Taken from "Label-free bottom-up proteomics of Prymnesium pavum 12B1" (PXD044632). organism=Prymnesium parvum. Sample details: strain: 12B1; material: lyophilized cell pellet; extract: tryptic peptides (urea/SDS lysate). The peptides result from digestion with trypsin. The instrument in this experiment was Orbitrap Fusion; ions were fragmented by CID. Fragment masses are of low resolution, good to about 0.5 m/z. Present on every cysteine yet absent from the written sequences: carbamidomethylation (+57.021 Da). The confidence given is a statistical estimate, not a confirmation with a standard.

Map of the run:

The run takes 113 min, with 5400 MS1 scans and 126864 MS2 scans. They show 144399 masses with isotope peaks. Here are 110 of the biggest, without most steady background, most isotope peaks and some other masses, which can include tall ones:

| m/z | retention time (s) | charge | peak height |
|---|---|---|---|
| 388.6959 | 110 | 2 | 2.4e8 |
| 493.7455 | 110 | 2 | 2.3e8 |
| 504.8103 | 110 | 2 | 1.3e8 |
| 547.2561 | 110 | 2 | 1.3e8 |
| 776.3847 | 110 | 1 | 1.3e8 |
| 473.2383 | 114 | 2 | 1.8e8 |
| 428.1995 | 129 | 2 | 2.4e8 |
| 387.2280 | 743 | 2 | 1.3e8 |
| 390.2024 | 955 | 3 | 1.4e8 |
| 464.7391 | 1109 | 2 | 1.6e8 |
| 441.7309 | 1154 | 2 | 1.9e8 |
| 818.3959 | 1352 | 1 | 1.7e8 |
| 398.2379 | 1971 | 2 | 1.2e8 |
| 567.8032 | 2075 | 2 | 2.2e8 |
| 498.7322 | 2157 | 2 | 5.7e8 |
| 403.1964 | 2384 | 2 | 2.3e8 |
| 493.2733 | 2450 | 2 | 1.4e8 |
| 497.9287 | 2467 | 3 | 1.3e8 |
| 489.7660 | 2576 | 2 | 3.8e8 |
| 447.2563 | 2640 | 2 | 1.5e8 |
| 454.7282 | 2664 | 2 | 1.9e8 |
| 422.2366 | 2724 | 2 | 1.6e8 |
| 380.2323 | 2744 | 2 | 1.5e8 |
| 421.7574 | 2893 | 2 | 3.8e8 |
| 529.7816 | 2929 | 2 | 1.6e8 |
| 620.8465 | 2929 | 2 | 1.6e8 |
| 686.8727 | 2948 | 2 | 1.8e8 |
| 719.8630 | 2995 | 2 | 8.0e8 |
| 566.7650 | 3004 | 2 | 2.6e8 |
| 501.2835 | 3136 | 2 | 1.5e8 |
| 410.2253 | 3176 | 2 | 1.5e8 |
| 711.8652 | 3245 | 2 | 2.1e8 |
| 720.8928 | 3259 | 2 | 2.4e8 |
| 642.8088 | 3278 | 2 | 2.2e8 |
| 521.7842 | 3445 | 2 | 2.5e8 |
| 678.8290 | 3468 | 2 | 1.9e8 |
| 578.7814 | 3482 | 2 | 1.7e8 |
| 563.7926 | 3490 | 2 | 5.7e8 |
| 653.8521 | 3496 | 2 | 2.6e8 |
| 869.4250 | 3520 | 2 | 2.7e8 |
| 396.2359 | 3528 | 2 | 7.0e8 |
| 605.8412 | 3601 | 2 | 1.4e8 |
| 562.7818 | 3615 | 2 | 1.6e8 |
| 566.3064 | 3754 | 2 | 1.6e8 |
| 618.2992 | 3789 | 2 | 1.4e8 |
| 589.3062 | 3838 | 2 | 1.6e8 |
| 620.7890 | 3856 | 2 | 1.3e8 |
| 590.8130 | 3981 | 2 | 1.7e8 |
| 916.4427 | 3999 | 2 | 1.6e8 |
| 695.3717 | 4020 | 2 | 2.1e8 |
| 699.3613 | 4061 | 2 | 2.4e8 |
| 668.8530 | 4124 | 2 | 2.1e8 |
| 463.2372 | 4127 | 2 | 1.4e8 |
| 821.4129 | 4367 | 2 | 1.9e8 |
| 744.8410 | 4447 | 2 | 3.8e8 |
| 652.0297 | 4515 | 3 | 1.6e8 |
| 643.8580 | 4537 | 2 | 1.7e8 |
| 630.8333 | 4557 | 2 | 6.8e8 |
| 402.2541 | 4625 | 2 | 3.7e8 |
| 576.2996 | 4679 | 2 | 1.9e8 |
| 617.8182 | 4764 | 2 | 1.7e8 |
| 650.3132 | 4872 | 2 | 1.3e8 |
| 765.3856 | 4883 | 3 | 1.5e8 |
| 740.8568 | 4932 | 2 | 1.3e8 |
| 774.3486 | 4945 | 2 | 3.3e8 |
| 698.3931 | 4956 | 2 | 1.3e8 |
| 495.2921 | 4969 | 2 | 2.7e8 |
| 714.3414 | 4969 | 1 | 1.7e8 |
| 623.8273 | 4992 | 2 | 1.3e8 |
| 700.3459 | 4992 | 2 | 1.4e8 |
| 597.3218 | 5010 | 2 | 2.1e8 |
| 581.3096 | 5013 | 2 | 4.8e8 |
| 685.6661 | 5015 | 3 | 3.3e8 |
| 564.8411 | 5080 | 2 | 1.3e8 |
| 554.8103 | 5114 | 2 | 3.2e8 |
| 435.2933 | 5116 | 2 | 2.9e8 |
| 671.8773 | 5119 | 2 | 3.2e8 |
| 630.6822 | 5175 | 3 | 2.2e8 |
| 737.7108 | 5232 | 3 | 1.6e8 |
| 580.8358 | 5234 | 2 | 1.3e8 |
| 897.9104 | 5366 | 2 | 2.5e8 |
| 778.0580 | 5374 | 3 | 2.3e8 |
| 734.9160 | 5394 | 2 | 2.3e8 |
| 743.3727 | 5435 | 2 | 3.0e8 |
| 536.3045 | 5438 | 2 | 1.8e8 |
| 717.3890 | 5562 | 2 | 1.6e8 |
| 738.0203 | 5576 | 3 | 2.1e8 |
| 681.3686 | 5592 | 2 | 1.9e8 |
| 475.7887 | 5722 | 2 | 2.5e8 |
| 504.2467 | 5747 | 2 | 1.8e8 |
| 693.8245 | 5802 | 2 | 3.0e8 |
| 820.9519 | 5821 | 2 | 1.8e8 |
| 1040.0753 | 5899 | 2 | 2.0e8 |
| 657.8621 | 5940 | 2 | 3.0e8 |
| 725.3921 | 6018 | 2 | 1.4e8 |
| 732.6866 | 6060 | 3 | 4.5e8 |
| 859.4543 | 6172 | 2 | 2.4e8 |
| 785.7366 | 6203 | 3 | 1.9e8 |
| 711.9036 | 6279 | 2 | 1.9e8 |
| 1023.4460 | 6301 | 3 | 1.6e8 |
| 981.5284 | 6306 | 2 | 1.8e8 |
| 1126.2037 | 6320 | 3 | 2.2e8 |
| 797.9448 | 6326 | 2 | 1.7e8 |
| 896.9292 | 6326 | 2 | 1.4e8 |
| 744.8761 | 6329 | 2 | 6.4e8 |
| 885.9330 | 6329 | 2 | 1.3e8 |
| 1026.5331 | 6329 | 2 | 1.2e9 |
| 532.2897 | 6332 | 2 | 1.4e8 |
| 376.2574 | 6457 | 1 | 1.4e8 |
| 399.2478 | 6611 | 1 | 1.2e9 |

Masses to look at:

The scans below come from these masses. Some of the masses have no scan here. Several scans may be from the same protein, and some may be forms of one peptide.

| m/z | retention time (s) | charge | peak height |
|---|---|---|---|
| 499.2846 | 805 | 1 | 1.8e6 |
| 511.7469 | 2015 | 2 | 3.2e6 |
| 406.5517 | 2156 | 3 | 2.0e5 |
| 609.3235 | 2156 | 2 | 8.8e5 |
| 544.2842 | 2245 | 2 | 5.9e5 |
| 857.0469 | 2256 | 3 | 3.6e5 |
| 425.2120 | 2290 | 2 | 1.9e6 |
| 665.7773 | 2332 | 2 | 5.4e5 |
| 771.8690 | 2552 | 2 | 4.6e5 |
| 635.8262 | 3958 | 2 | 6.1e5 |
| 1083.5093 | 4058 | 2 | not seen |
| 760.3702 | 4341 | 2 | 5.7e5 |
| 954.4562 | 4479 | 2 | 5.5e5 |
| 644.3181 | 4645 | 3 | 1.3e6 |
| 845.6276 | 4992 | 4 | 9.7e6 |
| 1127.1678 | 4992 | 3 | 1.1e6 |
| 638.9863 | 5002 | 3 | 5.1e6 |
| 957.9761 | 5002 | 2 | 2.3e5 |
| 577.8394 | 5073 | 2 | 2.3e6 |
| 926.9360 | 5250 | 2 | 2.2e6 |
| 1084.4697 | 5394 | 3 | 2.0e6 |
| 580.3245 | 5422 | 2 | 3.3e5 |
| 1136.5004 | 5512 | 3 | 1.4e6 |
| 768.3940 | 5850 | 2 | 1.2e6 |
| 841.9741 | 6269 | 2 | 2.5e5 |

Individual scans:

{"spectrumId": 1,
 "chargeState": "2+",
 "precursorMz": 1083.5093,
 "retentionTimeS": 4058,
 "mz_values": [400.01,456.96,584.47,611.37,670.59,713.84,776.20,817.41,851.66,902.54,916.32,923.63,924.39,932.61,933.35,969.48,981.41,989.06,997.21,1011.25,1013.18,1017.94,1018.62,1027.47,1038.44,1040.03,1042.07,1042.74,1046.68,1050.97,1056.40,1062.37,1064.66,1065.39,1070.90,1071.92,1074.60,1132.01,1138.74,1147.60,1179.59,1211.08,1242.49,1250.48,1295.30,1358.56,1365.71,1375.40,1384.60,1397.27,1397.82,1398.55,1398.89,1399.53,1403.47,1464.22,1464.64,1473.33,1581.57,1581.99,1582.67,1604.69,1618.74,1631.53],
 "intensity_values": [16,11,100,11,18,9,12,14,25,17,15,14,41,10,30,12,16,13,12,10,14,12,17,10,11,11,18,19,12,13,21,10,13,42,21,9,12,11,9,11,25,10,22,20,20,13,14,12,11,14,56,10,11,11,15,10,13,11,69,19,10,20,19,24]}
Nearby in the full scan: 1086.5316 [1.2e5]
Potential peptides: no peptide assigned

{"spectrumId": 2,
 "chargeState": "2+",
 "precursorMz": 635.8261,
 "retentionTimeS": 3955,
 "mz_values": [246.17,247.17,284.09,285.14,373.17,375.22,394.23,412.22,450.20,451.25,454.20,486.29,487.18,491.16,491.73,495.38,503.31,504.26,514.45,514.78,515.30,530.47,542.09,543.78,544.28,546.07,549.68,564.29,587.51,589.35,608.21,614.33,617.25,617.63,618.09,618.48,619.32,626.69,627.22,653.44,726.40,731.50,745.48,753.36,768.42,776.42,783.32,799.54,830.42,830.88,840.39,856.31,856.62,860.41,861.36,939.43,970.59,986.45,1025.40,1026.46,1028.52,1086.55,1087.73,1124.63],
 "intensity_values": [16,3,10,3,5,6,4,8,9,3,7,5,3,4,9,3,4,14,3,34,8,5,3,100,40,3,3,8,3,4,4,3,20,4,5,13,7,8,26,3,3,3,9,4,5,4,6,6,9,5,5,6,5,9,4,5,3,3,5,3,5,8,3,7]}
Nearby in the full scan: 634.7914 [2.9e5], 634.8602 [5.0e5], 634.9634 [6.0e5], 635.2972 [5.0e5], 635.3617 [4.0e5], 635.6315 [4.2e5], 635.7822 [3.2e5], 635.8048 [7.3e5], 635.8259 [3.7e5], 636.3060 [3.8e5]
Potential peptides: {"ALPEELDEQVK": "near certain, 99%"}
Ion assignments: y(2) 246.17; y(4) 503.31; y(6) 731.50; y(7) 860.41; y(9) 1086.55; y(9)^2 543.78; b(6) 653.44; b(7) 768.42; b(9) 1025.40; b(10) 1124.63; y(7) M+1 861.36; b(9) M+1 1026.46; y(9) M+1 1087.73

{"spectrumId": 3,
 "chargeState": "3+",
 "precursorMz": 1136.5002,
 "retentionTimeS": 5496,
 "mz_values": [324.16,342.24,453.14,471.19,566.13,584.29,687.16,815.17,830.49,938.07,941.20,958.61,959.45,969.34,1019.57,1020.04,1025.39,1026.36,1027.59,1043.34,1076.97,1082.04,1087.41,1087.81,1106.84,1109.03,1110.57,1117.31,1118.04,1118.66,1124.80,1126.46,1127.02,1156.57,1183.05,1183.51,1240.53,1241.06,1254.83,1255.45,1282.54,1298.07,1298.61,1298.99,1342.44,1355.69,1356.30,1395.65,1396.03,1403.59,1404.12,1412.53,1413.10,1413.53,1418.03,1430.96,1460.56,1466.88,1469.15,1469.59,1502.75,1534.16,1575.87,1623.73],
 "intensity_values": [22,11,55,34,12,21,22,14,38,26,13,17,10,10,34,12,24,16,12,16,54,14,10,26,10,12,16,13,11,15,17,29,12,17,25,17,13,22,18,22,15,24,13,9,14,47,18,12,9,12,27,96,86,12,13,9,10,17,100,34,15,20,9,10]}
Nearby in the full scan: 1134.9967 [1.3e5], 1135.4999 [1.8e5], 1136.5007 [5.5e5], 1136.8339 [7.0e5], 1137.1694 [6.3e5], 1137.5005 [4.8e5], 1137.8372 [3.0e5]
Potential peptides: {"(fo)-PDTELNDDDLVDYEEDEAVDEKPSEEIKK": "very likely, 90%"}
Ion assignments: y(7) 830.49; y(8) 958.61; y(12)^2 687.16; y(16)^2 938.07; y(17)^2 1019.57; y(18)^2 1076.97; y(19)^2 1126.46; y(20)^2 1183.05; y(21)^2 1241.06; y(22)^2 1298.07; y(23)^2 1355.69; y(24)^2 1412.53; y(25)^2 1469.15; y(26)^2 1534.16; b(3) 342.24; b(4) 471.19; b(5) 584.29; b(9) 1043.34; b(10) 1156.57; b(11) 1255.45; b(3)-18 324.16; b(4)-18 453.14; b(9)-18 1025.39; y(8) M+1 959.45

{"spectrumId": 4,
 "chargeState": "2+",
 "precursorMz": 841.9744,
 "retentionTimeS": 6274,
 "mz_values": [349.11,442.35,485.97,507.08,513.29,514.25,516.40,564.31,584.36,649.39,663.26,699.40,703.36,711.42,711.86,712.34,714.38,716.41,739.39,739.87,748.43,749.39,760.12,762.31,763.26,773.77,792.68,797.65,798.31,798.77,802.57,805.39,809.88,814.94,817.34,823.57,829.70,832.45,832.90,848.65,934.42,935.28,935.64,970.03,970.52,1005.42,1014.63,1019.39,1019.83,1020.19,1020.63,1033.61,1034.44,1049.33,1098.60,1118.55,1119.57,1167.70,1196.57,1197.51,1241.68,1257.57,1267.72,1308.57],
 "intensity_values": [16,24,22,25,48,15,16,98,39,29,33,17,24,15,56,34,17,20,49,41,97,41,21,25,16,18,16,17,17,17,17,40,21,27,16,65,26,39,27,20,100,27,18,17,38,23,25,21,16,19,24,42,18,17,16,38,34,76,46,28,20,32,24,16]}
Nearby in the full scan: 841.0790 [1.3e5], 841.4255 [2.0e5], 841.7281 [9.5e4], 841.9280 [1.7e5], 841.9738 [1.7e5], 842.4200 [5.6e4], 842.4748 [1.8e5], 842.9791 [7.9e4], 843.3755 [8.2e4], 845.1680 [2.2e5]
Potential peptides: unassigned

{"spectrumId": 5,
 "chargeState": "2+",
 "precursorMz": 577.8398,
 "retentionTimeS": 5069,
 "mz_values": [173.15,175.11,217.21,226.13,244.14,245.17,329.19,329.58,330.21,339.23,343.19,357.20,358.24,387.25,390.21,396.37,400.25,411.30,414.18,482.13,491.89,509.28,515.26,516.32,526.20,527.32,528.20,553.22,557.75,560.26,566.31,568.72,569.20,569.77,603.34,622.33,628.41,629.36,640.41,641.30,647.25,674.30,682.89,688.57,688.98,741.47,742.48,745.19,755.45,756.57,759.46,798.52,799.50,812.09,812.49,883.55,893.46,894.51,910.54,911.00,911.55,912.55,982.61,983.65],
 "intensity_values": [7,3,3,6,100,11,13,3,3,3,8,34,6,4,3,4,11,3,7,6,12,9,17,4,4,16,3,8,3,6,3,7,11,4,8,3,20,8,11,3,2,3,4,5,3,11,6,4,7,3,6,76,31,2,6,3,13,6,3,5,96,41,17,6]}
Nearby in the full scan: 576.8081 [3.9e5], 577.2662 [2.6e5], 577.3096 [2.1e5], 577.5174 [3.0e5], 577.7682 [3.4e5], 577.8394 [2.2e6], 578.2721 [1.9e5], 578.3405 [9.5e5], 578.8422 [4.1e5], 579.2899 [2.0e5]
Potential peptides: {"WRLPSQVLR": "toss-up, 45%"}
Ion assignments: y(1) 175.11; y(3) 387.25; y(4) 515.26; y(7) 812.49; b(2) 343.19; b(4) 553.22; b(5) 640.41; b(5)-18 622.33; y(4) M+1 516.32; b(5) M+1 641.30

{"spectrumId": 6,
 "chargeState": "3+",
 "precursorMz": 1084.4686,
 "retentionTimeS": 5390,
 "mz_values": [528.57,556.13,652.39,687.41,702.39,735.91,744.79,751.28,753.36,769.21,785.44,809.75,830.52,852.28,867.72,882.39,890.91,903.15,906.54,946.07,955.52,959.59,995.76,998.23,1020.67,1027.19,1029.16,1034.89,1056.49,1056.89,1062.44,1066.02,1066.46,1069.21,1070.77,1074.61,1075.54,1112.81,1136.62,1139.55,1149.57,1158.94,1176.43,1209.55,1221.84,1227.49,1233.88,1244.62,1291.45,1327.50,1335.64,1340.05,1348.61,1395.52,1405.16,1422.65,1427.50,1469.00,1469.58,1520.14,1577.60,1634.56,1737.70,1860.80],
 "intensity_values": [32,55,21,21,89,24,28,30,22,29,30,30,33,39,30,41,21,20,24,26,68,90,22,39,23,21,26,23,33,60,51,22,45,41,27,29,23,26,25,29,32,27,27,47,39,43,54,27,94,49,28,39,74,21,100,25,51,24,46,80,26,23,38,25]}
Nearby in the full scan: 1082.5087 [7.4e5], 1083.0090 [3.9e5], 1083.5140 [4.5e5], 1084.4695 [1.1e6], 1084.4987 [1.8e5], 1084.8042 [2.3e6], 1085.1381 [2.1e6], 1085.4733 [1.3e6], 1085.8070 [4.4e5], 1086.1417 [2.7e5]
Potential peptides: {"PDTELNDDDLVDYEEDEAVDEKPSEEIK": "near certain, 99%"}
Ion assignments: y(6) 702.39; y(7) 830.52; y(8) 959.59; y(9) 1074.61; y(11) 1244.62; y(12)^2 687.41; y(14)^2 809.75; y(16)^2 955.52; y(18)^2 1062.44; y(20)^2 1176.43; y(21)^2 1233.88; y(22)^2 1291.45; y(23)^2 1348.61; y(24)^2 1405.16; y(25)^2 1469.58; y(26)^2 1520.14; y(27)^2 1577.60; b(5) 556.13; b(7) 785.44; b(11) 1227.49; b(13)^2 753.36; b(14) 1634.56; b(15)^2 882.39; b(6)-18 652.39; b(11)-18 1209.55; b(16)-18 1860.80; y(9) M+1 1075.54

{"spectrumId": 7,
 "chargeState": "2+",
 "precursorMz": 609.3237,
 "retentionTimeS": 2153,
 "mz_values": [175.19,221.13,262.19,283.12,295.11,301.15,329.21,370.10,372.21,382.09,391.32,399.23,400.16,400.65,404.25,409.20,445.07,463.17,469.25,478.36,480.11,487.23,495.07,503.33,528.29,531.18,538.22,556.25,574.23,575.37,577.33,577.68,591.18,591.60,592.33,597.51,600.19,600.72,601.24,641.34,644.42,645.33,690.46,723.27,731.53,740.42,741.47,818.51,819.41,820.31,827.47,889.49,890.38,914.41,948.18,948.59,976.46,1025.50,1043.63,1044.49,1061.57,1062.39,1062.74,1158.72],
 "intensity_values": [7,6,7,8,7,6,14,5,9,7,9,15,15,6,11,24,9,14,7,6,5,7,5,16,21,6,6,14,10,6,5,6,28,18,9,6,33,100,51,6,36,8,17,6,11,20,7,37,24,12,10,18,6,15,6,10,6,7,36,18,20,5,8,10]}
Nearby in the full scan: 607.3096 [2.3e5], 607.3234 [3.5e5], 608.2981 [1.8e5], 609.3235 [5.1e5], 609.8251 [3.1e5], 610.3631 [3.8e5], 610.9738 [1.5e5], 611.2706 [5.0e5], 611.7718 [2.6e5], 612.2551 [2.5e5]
Potential peptides: {"RIEEIVSSER": "near certain, 99%"}
Ion assignments: y(1) 175.19; y(3) 391.32; y(4) 478.36; y(5) 577.33; y(6) 690.46; y(7) 819.41; y(8) 948.59; y(9) 1061.57; b(3) 399.23; b(4) 528.29; b(5) 641.34; b(6) 740.42; b(7) 827.47; b(8) 914.41; b(9) 1043.63; b(3)-17 382.09; b(9)-18 1025.50; parent-18^2 600.72; parent-17^2 601.24; b(6) M+1 741.47; y(7) M+1 820.31; y(9) M+1 1062.39

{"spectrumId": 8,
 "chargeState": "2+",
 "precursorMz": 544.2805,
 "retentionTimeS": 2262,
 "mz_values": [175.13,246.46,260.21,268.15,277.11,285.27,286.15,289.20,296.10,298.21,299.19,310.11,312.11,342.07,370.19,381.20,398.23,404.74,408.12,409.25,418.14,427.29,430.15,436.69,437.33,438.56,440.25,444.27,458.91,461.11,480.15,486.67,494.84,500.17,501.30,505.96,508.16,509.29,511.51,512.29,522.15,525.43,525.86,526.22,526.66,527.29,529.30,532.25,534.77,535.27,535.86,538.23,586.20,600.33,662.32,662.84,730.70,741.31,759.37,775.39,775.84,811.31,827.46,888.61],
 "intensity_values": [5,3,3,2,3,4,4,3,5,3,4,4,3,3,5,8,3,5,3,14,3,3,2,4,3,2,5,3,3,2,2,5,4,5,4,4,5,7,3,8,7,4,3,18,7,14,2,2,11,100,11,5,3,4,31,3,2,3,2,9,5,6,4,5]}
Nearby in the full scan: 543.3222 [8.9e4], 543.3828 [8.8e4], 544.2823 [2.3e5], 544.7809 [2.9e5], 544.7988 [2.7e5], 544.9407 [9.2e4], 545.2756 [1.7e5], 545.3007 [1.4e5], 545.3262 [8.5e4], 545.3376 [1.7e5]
Potential peptides: unidentified

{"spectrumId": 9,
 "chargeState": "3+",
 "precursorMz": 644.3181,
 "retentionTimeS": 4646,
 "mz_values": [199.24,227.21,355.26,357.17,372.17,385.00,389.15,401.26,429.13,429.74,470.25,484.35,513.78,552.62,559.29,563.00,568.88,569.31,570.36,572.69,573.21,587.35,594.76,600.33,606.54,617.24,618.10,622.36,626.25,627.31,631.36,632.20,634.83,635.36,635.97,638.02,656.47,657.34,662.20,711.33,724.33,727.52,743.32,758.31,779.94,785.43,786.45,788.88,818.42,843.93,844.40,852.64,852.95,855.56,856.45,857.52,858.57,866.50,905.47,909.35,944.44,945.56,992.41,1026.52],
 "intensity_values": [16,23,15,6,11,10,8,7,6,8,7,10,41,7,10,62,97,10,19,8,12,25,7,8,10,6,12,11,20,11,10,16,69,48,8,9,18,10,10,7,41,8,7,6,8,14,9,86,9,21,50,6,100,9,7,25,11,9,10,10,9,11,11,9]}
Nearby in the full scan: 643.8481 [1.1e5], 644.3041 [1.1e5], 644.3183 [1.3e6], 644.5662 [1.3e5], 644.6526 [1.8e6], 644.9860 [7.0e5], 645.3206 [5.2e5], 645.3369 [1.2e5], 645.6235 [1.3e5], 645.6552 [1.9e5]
Potential peptides: {"LLQECNFPSVAIHAGM(ox)K": "near certain, 99%"}
Ion assignments: y(5) 559.29; y(7) 743.32; y(7)^2 372.17; y(10) 1026.52; y(10)^2 513.78; y(11)^2 587.35; y(13)^2 724.33; y(14)^2 788.88; y(15)^2 852.95; y(16)^2 909.35; b(2) 227.21; b(3) 355.26; b(4) 484.35; b(6) 758.31; b(7) 905.47; b(10)^2 594.76; y(12)-18^2 635.36; b(5)-18 626.25; a(2) 199.24

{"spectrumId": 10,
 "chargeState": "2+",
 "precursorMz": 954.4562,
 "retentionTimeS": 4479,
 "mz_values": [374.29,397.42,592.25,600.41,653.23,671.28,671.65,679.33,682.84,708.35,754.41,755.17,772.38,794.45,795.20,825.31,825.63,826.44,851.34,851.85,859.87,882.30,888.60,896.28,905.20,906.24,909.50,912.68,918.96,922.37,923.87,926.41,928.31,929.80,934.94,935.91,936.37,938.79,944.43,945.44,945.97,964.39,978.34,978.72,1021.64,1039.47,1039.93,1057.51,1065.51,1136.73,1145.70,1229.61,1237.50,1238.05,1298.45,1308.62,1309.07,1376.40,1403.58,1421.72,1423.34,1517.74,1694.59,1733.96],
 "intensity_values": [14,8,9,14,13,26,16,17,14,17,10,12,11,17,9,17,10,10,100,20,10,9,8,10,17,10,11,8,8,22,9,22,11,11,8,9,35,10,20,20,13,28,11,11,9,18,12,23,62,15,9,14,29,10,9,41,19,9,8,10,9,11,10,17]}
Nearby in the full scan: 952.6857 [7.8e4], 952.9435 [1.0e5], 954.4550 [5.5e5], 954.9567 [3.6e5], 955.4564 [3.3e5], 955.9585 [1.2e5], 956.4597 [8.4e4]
Potential peptides: {"GETQALATATLGDSSMAQR": "near certain, 99%"}
Ion assignments: y(3) 374.29; y(5) 592.25; y(6) 679.33; y(7) 794.45; y(8) 851.34; y(9) 964.39; y(10) 1065.51; y(11) 1136.73; y(12) 1237.50; y(13) 1308.62; y(14) 1421.72; b(6) 600.41; b(7) 671.28; b(8) 772.38; b(10) 944.43; b(11) 1057.51; b(13) 1229.61; b(18) 1733.96; b(7)-18 653.23; b(8)-18 754.41; b(8)-17 755.17; b(9)-18 825.31; b(11)-18 1039.47; b(16)-17 1517.74; b(10)-18 or y(18)^2 926.41

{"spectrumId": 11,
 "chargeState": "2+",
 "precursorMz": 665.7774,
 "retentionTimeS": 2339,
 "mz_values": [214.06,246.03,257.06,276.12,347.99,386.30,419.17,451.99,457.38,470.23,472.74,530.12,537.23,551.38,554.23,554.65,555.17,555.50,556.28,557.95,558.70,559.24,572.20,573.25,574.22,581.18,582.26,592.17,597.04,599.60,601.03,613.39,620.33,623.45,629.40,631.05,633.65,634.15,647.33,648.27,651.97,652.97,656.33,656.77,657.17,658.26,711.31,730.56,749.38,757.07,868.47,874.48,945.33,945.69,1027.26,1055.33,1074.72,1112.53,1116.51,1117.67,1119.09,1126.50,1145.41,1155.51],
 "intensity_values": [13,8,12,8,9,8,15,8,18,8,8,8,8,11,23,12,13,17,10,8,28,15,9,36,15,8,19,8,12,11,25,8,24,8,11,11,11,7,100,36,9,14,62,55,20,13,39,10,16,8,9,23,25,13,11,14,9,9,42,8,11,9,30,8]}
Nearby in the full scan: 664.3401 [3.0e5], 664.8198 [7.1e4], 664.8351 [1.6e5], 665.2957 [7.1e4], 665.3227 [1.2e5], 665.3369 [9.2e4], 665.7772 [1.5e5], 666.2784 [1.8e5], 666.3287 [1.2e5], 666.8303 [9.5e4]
Potential peptides: {"GQAEAYEYDER": "near certain, 99%"}
Ion assignments: y(3) 419.17; y(4) 582.26; y(5) 711.31; y(6) 874.48; y(7) 945.33; y(9) 1145.41; y(9)^2 573.25; b(3) 257.06; b(4) 386.30; b(5) 457.38; b(6) 620.33; b(7) 749.38; b(9) 1027.26; parent-18^2 656.33

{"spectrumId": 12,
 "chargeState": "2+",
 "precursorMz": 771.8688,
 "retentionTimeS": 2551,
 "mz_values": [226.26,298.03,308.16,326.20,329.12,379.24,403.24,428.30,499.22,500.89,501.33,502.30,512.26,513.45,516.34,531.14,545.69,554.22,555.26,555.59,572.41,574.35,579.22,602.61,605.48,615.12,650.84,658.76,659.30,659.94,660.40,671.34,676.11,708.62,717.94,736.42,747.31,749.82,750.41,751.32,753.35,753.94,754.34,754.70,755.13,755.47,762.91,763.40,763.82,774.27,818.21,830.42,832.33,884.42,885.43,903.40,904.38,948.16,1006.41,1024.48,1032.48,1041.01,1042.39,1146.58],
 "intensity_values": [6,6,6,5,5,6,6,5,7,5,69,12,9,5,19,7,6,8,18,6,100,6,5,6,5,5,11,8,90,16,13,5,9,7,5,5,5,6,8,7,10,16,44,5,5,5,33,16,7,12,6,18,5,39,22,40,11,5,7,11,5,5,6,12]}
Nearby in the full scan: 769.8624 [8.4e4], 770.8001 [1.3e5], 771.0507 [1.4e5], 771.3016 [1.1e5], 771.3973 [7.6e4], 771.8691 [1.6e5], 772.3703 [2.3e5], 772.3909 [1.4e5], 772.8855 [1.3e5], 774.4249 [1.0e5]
Potential peptides: {"(pyro)-QLTADKEDGTPGATR": "near certain, 99%"}
Ion assignments: y(5) 501.33; y(7) 659.30; y(8) 774.27; y(9) 903.40; y(10)^2 516.34; y(11) 1146.58; y(13)^2 659.94; b(3) 326.20; b(5) 512.26; b(8) 884.42; b(10) 1042.39; y(3)-18 329.12; y(13)-18^2 650.84; b(3)-18 308.16; b(4)-18 379.24; b(10)-18 1024.48; parent-18^2 762.91; y(5) M+1 502.30; y(9) M+1 904.38

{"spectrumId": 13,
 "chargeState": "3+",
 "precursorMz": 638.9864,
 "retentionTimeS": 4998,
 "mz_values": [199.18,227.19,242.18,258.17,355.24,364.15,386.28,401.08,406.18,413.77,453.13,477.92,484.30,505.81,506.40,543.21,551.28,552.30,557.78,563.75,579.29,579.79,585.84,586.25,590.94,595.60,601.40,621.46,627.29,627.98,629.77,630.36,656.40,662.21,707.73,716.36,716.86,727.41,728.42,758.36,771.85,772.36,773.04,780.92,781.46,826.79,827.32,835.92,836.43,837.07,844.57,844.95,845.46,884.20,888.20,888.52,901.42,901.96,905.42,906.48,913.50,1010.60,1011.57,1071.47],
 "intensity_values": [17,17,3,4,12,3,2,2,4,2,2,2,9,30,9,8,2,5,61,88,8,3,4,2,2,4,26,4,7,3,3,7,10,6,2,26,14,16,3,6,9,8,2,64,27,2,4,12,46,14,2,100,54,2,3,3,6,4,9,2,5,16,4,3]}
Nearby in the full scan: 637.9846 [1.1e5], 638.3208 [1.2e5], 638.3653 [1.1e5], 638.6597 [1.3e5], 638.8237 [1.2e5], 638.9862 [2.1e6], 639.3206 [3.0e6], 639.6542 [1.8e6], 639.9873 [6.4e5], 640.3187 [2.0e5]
Compared with scan 9, this peptide measures about 16.00 Da lighter. Recurring here: that scan's b(2), b(3), b(4), b(6) and b(7). Moved by the same mass, divided by the ion's charge: scan 9's y(5) to 543.21, y(7) to 727.41, y(10) to 1010.60, y(10)^2 to 505.81, y(11)^2 to 579.29.
Potential peptides: {"LLQECNFPSVAIHAGMK": "near certain, 99%"}
Ion assignments: y(4) 406.18; y(5) 543.21; y(6) 656.40; y(7) 727.41; y(8)^2 413.77; y(9) 913.50; y(10) 1010.60; y(10)^2 505.81; y(11)^2 579.29; y(13)^2 716.36; y(14)^2 780.92; y(15)^2 844.95; y(15)^3 563.75; y(16)^2 901.42; y(16)^3 601.40; b(2) 227.19; b(3) 355.24; b(4) 484.30; b(6) 758.36; b(7) 905.42; b(11)^2 630.36; y(14)-18^2 771.85; y(15)-18^2 835.92; b(9)-18 1071.47; b(10)-18^2 585.84; a(2) 199.18; y(7) M+1 728.42; b(7) M+1 906.48; y(10) M+1 1011.57

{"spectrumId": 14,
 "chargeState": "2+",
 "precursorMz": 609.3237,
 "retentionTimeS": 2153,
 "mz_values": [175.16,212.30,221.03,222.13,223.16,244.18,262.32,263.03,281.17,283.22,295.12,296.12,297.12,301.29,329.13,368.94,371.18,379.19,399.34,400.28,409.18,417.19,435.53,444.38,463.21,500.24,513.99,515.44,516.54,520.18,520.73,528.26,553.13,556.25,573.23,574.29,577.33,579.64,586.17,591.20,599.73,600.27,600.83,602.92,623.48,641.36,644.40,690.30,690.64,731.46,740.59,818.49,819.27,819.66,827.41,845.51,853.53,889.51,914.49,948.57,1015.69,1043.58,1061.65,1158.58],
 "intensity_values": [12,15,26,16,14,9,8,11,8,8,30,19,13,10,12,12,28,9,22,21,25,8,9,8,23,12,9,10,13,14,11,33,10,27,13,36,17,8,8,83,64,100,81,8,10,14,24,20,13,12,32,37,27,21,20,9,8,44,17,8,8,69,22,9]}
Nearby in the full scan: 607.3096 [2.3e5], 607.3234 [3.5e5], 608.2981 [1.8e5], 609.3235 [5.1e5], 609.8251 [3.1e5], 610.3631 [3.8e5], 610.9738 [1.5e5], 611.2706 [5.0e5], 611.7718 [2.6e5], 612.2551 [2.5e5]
Same precursor as scan 7 and at about the same time. Recurring here: scan 7's b(7), b(8), b(9), y(1), y(5), y(6), y(8) and y(9).
Potential peptides: {"RIEEIVSSER": "near certain, 99%"}
Ion assignments: y(1) 175.16; y(5) 577.33; y(6) 690.30; y(8) 948.57; y(9) 1061.65; b(3) 399.34; b(4) 528.26; b(5) 641.36; b(6) 740.59; b(7) 827.41; b(8) 914.49; b(9) 1043.58; b(5)-18 623.48; a(3) 371.18; a(4) 500.24; parent-18^2 600.27

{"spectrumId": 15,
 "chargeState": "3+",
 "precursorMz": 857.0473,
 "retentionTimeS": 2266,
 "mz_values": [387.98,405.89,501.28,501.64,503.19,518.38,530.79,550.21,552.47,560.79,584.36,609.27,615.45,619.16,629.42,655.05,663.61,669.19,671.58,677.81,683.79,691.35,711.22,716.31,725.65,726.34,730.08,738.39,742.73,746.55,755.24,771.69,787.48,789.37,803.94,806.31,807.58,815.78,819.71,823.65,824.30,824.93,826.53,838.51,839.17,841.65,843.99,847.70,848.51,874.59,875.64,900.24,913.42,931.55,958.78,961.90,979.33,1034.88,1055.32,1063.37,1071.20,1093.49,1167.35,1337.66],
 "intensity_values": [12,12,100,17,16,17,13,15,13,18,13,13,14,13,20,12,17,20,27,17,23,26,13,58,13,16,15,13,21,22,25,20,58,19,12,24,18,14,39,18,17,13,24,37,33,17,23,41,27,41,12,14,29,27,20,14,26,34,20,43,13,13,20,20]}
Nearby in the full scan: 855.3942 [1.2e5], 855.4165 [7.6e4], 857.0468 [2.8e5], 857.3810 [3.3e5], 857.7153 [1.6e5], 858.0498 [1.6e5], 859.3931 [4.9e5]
Potential peptides: {"VPEESQHDSQSLDGEGSASQPAASR": "very likely, 90%"}
Ion assignments: y(5) 501.28; y(6) 629.42; y(7) 716.31; y(8) 787.48; y(9) 874.59; y(10) 931.55; y(11)^2 530.79; b(12) 1337.66; b(15)^2 819.71; b(20)^2 1034.88; b(7)-18 789.37; b(14)-18^2 746.55; y(17)^2 or y(24)^3 824.30; y(9) M+1 875.64

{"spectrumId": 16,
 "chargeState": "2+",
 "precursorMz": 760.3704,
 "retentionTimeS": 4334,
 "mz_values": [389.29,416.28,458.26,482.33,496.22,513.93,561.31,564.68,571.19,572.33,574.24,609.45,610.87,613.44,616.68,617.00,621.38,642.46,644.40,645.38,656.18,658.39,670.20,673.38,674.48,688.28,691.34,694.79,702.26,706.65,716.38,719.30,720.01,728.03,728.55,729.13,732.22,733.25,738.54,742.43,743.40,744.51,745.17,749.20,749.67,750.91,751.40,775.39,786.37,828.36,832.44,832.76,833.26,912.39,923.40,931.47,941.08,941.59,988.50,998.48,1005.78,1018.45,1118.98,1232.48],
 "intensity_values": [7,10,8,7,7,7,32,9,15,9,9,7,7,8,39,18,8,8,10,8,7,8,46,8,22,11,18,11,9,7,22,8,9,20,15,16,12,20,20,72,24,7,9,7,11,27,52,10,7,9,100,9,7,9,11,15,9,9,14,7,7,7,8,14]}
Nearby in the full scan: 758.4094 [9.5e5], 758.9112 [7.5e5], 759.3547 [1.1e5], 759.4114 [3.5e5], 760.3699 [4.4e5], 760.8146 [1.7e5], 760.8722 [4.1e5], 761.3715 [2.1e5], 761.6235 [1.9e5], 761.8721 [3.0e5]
Potential peptides: {"EGTPM(ox)GVGTIGDLTR": "near certain, 99%"}
Ion assignments: y(3) 389.29; y(5) 561.31; y(6) 674.48; y(7) 775.39; y(8) 832.44; y(9) 931.47; y(10) 988.50; y(12) 1232.48; y(12)^2 616.68; b(7) 688.28; b(8) 745.17; b(6)-18 571.19; b(7)-18 670.20; b(9)-18 828.36; b(11)-18 998.48; parent-18^2 751.40

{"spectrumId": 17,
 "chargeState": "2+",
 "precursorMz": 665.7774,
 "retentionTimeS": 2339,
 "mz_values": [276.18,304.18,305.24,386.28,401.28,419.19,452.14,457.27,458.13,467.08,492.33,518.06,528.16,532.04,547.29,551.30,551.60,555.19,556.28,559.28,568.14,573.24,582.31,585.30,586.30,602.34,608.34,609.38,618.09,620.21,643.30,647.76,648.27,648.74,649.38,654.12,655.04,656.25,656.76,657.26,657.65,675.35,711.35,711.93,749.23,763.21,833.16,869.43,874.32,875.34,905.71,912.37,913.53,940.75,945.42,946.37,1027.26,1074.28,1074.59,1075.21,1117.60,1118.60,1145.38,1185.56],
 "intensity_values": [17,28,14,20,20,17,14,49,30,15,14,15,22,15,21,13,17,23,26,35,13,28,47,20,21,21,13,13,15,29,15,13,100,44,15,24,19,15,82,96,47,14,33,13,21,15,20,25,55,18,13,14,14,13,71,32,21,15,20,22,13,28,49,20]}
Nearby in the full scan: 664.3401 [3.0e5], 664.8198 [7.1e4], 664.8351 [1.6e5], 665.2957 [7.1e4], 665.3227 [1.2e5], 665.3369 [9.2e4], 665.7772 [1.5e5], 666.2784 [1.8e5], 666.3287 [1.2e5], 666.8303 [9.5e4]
The same precursor as scan 11 and at about the same time. The peaks in common include scan 11's b(9), y(3), y(4), y(5), y(6), y(7), y(9) and y(9)^2.
Potential peptides: {"GQAEAYEYDER": "near certain, 99%"}
Ion assignments: y(2) 304.18; y(3) 419.19; y(4) 582.31; y(5) 711.35; y(6) 874.32; y(7) 945.42; y(8) 1074.59; y(9) 1145.38; y(9)^2 573.24; b(4) 386.28; b(5) 457.27; b(6) 620.21; b(7) 749.23; b(8) 912.37; b(9) 1027.26; y(3)-18 401.28; b(6)-18 602.34; parent-18^2 657.26; y(6) M+1 875.34; y(7) M+1 946.37

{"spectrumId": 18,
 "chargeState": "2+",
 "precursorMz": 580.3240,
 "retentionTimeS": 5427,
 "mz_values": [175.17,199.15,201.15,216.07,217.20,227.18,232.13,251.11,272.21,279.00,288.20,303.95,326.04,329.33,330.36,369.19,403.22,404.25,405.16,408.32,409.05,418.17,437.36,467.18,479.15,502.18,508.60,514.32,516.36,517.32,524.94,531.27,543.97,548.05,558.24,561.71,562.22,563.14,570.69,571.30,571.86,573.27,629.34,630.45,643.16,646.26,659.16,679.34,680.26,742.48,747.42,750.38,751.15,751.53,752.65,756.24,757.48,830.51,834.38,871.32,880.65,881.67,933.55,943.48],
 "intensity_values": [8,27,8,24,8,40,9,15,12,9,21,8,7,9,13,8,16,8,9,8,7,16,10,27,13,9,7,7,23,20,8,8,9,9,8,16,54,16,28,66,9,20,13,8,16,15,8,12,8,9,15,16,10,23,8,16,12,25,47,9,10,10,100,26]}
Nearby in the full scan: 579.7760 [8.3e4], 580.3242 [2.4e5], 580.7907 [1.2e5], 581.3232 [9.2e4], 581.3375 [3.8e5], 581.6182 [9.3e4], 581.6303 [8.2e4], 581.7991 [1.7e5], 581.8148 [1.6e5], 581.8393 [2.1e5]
Potential peptides: {"ILVSTDIWGR": "near certain, 99%"}
Ion assignments: y(1) 175.17; y(2) 232.13; y(3) 418.17; y(4) 531.27; y(5) 646.26; y(6) 747.42; y(7) 834.38; y(8) 933.55; b(2) 227.18; b(3) 326.04; b(5) 514.32; b(6) 629.34; b(7) 742.48; a(2) 199.15; parent-18^2 571.30

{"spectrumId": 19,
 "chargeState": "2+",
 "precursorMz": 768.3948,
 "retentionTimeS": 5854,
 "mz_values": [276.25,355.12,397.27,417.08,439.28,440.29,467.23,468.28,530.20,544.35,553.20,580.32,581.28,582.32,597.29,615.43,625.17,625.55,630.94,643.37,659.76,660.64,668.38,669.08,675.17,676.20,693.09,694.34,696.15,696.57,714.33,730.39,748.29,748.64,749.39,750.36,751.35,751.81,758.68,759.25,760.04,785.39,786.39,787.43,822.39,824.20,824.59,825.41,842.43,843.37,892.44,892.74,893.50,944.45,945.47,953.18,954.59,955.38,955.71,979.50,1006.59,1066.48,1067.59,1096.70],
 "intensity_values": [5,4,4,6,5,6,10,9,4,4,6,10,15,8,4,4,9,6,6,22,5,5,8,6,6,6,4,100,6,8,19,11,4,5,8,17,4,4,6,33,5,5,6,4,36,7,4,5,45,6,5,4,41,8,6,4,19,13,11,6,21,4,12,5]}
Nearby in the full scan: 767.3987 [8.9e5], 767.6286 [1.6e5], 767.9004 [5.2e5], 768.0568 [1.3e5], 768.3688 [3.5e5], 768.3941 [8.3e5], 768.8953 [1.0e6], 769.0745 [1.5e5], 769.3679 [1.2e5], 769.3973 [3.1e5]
Potential peptides: {"VTTDLLAQPFSMGR": "near certain, 99%"}
Ion assignments: y(5) 597.29; y(6) 694.34; y(7) 822.39; y(8) 893.50; y(9) 1006.59; y(12)^2 668.38; b(5) 530.20; b(6) 643.37; b(7) 714.33; b(8) 842.43; y(5)-17 580.32; a(6) 615.43; parent-18^2 759.25; b(8) M+1 843.37

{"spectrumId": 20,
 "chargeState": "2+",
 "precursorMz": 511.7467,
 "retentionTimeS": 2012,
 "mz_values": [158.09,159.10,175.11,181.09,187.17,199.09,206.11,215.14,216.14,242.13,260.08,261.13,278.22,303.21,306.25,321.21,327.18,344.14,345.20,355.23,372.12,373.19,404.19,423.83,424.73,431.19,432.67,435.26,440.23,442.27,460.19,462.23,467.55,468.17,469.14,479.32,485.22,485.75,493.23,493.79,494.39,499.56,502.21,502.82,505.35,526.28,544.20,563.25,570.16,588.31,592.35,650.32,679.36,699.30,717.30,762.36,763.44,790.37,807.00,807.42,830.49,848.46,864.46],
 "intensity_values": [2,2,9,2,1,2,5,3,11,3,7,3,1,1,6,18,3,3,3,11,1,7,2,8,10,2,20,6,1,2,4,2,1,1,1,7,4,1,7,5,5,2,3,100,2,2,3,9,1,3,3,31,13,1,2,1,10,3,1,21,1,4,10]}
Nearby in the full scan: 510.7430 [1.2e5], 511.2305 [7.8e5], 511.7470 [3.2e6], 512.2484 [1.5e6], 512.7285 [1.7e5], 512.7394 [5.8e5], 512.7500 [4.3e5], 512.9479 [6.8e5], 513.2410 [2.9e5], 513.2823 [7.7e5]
Potential peptides: {"SATLSQEMR": "near certain, 99%"}
Ion assignments: y(1) 175.11; y(2) 306.25; y(3) 435.26; y(4) 563.25; y(5) 650.32; y(6) 763.44; y(7) 864.46; y(7)^2 432.67; b(2) 159.10; b(3) 260.08; b(4) 373.19; b(5) 460.19; b(6) 588.31; b(7) 717.30; b(8) 848.46; y(7)-18^2 423.83; b(3)-18 242.13; b(4)-18 355.23; b(5)-18 442.27; parent-18^2 502.82

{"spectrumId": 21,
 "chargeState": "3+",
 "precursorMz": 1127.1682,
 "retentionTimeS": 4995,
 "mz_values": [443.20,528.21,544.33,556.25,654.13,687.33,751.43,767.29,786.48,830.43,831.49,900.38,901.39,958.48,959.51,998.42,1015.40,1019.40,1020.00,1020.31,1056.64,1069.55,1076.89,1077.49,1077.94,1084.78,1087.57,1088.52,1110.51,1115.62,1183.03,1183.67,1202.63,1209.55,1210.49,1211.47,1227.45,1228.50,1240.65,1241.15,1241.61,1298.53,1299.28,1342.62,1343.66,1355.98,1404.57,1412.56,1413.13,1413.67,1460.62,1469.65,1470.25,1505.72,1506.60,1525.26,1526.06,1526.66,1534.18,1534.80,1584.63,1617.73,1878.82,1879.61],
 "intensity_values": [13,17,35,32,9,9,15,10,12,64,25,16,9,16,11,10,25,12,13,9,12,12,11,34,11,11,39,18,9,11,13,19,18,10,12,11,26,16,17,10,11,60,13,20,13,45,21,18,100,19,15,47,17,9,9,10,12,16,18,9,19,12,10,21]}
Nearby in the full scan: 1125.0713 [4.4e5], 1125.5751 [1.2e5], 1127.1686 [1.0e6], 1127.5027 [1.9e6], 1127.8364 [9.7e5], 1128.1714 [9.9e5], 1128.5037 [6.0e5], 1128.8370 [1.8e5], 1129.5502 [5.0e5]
Against scan 3, this peptide measures about 28.00 Da lighter. Shared peaks include that scan's y(7), y(8), y(17)^2, y(20)^2, y(21)^2, y(22)^2, y(23)^2 and y(26)^2. Shifted by that mass: scan 3's b(4) to 443.20, b(5) to 556.25, b(9) to 1015.40, b(11) to 1227.45.
Potential peptides: {"PDTELNDDDLVDYEEDEAVDEKPSEEIKK": "near certain, 99%"}
Ion assignments: y(7) 830.43; y(8) 958.48; y(9) 1087.57; y(9)^2 544.33; y(10) 1202.63; y(17)^2 1019.40; y(18)^2 1077.49; y(20)^2 1183.03; y(21)^2 1240.65; y(22)^2 1298.53; y(23)^2 1355.98; y(24)^2 1413.13; y(25)^2 1469.65; y(26)^2 1534.18; y(27)^2 1584.63; y(27)^3 1056.64; b(4) 443.20; b(5) 556.25; b(8) 900.38; b(9) 1015.40; b(11) 1227.45; b(12) 1342.62; b(13) 1505.72; b(16) 1878.82; y(9)-18 1069.55; b(7)-18 767.29; b(10)-18 1110.51; b(11)-18 1209.55; b(11)-17 1210.49; a(5) 528.21; y(13)^2 or y(19)^3 751.43; y(7) M+1 831.49; b(8) M+1 901.39; y(8) M+1 959.51; y(9) M+1 1088.52; b(11) M+1 1228.50; b(12) M+1 1343.66; b(13) M+1 1506.60

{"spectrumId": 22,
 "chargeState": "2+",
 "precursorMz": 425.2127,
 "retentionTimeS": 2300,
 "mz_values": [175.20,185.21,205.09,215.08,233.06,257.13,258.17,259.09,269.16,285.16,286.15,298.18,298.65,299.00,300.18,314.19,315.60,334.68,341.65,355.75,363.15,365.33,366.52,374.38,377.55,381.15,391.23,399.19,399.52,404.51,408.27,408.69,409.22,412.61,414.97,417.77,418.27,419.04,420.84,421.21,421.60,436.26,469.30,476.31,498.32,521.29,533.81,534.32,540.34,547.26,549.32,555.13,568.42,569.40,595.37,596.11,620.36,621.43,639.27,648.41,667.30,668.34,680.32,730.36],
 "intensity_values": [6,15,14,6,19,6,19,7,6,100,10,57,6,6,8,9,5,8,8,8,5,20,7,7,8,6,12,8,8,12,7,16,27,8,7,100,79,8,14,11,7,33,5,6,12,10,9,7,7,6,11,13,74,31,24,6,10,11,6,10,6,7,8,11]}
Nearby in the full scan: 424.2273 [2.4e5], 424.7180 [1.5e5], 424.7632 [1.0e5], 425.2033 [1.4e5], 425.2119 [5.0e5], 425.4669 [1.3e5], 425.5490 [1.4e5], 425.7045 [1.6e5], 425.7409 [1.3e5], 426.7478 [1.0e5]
Potential peptides: not identified

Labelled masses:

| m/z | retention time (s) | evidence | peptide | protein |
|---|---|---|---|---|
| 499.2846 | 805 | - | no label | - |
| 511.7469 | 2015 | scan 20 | SATLSQEMR | RNA helicase (A0AB34J456) |
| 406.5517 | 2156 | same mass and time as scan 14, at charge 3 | RIEEIVSSER | polyribonucleotide nucleotidyltransferase (A0AB34JR88) |
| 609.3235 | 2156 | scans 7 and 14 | RIEEIVSSER | polyribonucleotide nucleotidyltransferase (A0AB34JR88) |
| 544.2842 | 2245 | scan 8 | no label | - |
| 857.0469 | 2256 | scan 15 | VPEESQHDSQSLDGEGSASQPAASR | TFIIS N-terminal domain-containing protein (A0AB34IIL3) |
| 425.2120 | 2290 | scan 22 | no label | - |
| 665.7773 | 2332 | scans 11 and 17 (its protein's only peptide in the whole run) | GQAEAYEYDER | DUF924-domain-containing protein (A0AB34J3G3) (rests on one peptide) |
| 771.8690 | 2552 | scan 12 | (pyro)-QLTADKEDGTPGATR | polyribonucleotide nucleotidyltransferase (A0AB34JR88) |
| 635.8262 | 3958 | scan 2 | ALPEELDEQVK | polyribonucleotide nucleotidyltransferase (A0AB34JR88) |
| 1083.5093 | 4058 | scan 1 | no label | - |
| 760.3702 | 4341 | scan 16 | EGTPM(ox)GVGTIGDLTR | glucan 1,3-beta-glucosidase (A0AB34J4B8) |
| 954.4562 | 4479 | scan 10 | GETQALATATLGDSSMAQR | polyribonucleotide nucleotidyltransferase (A0AB34JR88) |
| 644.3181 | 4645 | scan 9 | LLQECNFPSVAIHAGM(ox)K | RNA helicase (A0AB34J456) |
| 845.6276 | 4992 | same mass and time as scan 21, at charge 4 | PDTELNDDDLVDYEEDEAVDEKPSEEIKK | RNA helicase (A0AB34J456) |
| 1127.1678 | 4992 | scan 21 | PDTELNDDDLVDYEEDEAVDEKPSEEIKK | RNA helicase (A0AB34J456) |
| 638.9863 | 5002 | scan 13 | LLQECNFPSVAIHAGMK | RNA helicase (A0AB34J456) |
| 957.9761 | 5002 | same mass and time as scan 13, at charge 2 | LLQECNFPSVAIHAGMK | RNA helicase (A0AB34J456) |
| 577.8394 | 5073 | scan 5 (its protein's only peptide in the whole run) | WRLPSQVLR (only a guess) | RNA helicase (A0AB34JLC5), if the peptide is right (rests on one peptide) |
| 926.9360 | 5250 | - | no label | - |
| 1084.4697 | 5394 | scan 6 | PDTELNDDDLVDYEEDEAVDEKPSEEIK | RNA helicase (A0AB34J456) |
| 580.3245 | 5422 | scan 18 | ILVSTDIWGR | RNA helicase (A0AB34J456) |
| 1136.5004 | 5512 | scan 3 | (fo)-PDTELNDDDLVDYEEDEAVDEKPSEEIKK | RNA helicase (A0AB34J456) |
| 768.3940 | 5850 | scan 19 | VTTDLLAQPFSMGR | Phospholipid/glycerol acyltransferase domain-containing protein (A0AB34JFK2) |
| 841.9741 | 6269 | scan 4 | no label | - |

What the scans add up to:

- Scans 2, 7, 10, 12 and 14: 4 peptides of polyribonucleotide nucleotidyltransferase (AB1Y20_019458, A0AB34JR88). These scans cover residues 355-365, 400-414, 471-489 and 741-750 of its 883 residues.
- Scans 3, 6, 9, 13, 18, 20 and 21: 5 peptides of RNA helicase (AB1Y20_005435, A0AB34J456). These scans cover residues 2-30, 223-231, 300-316 and 334-343 of its 420 residues.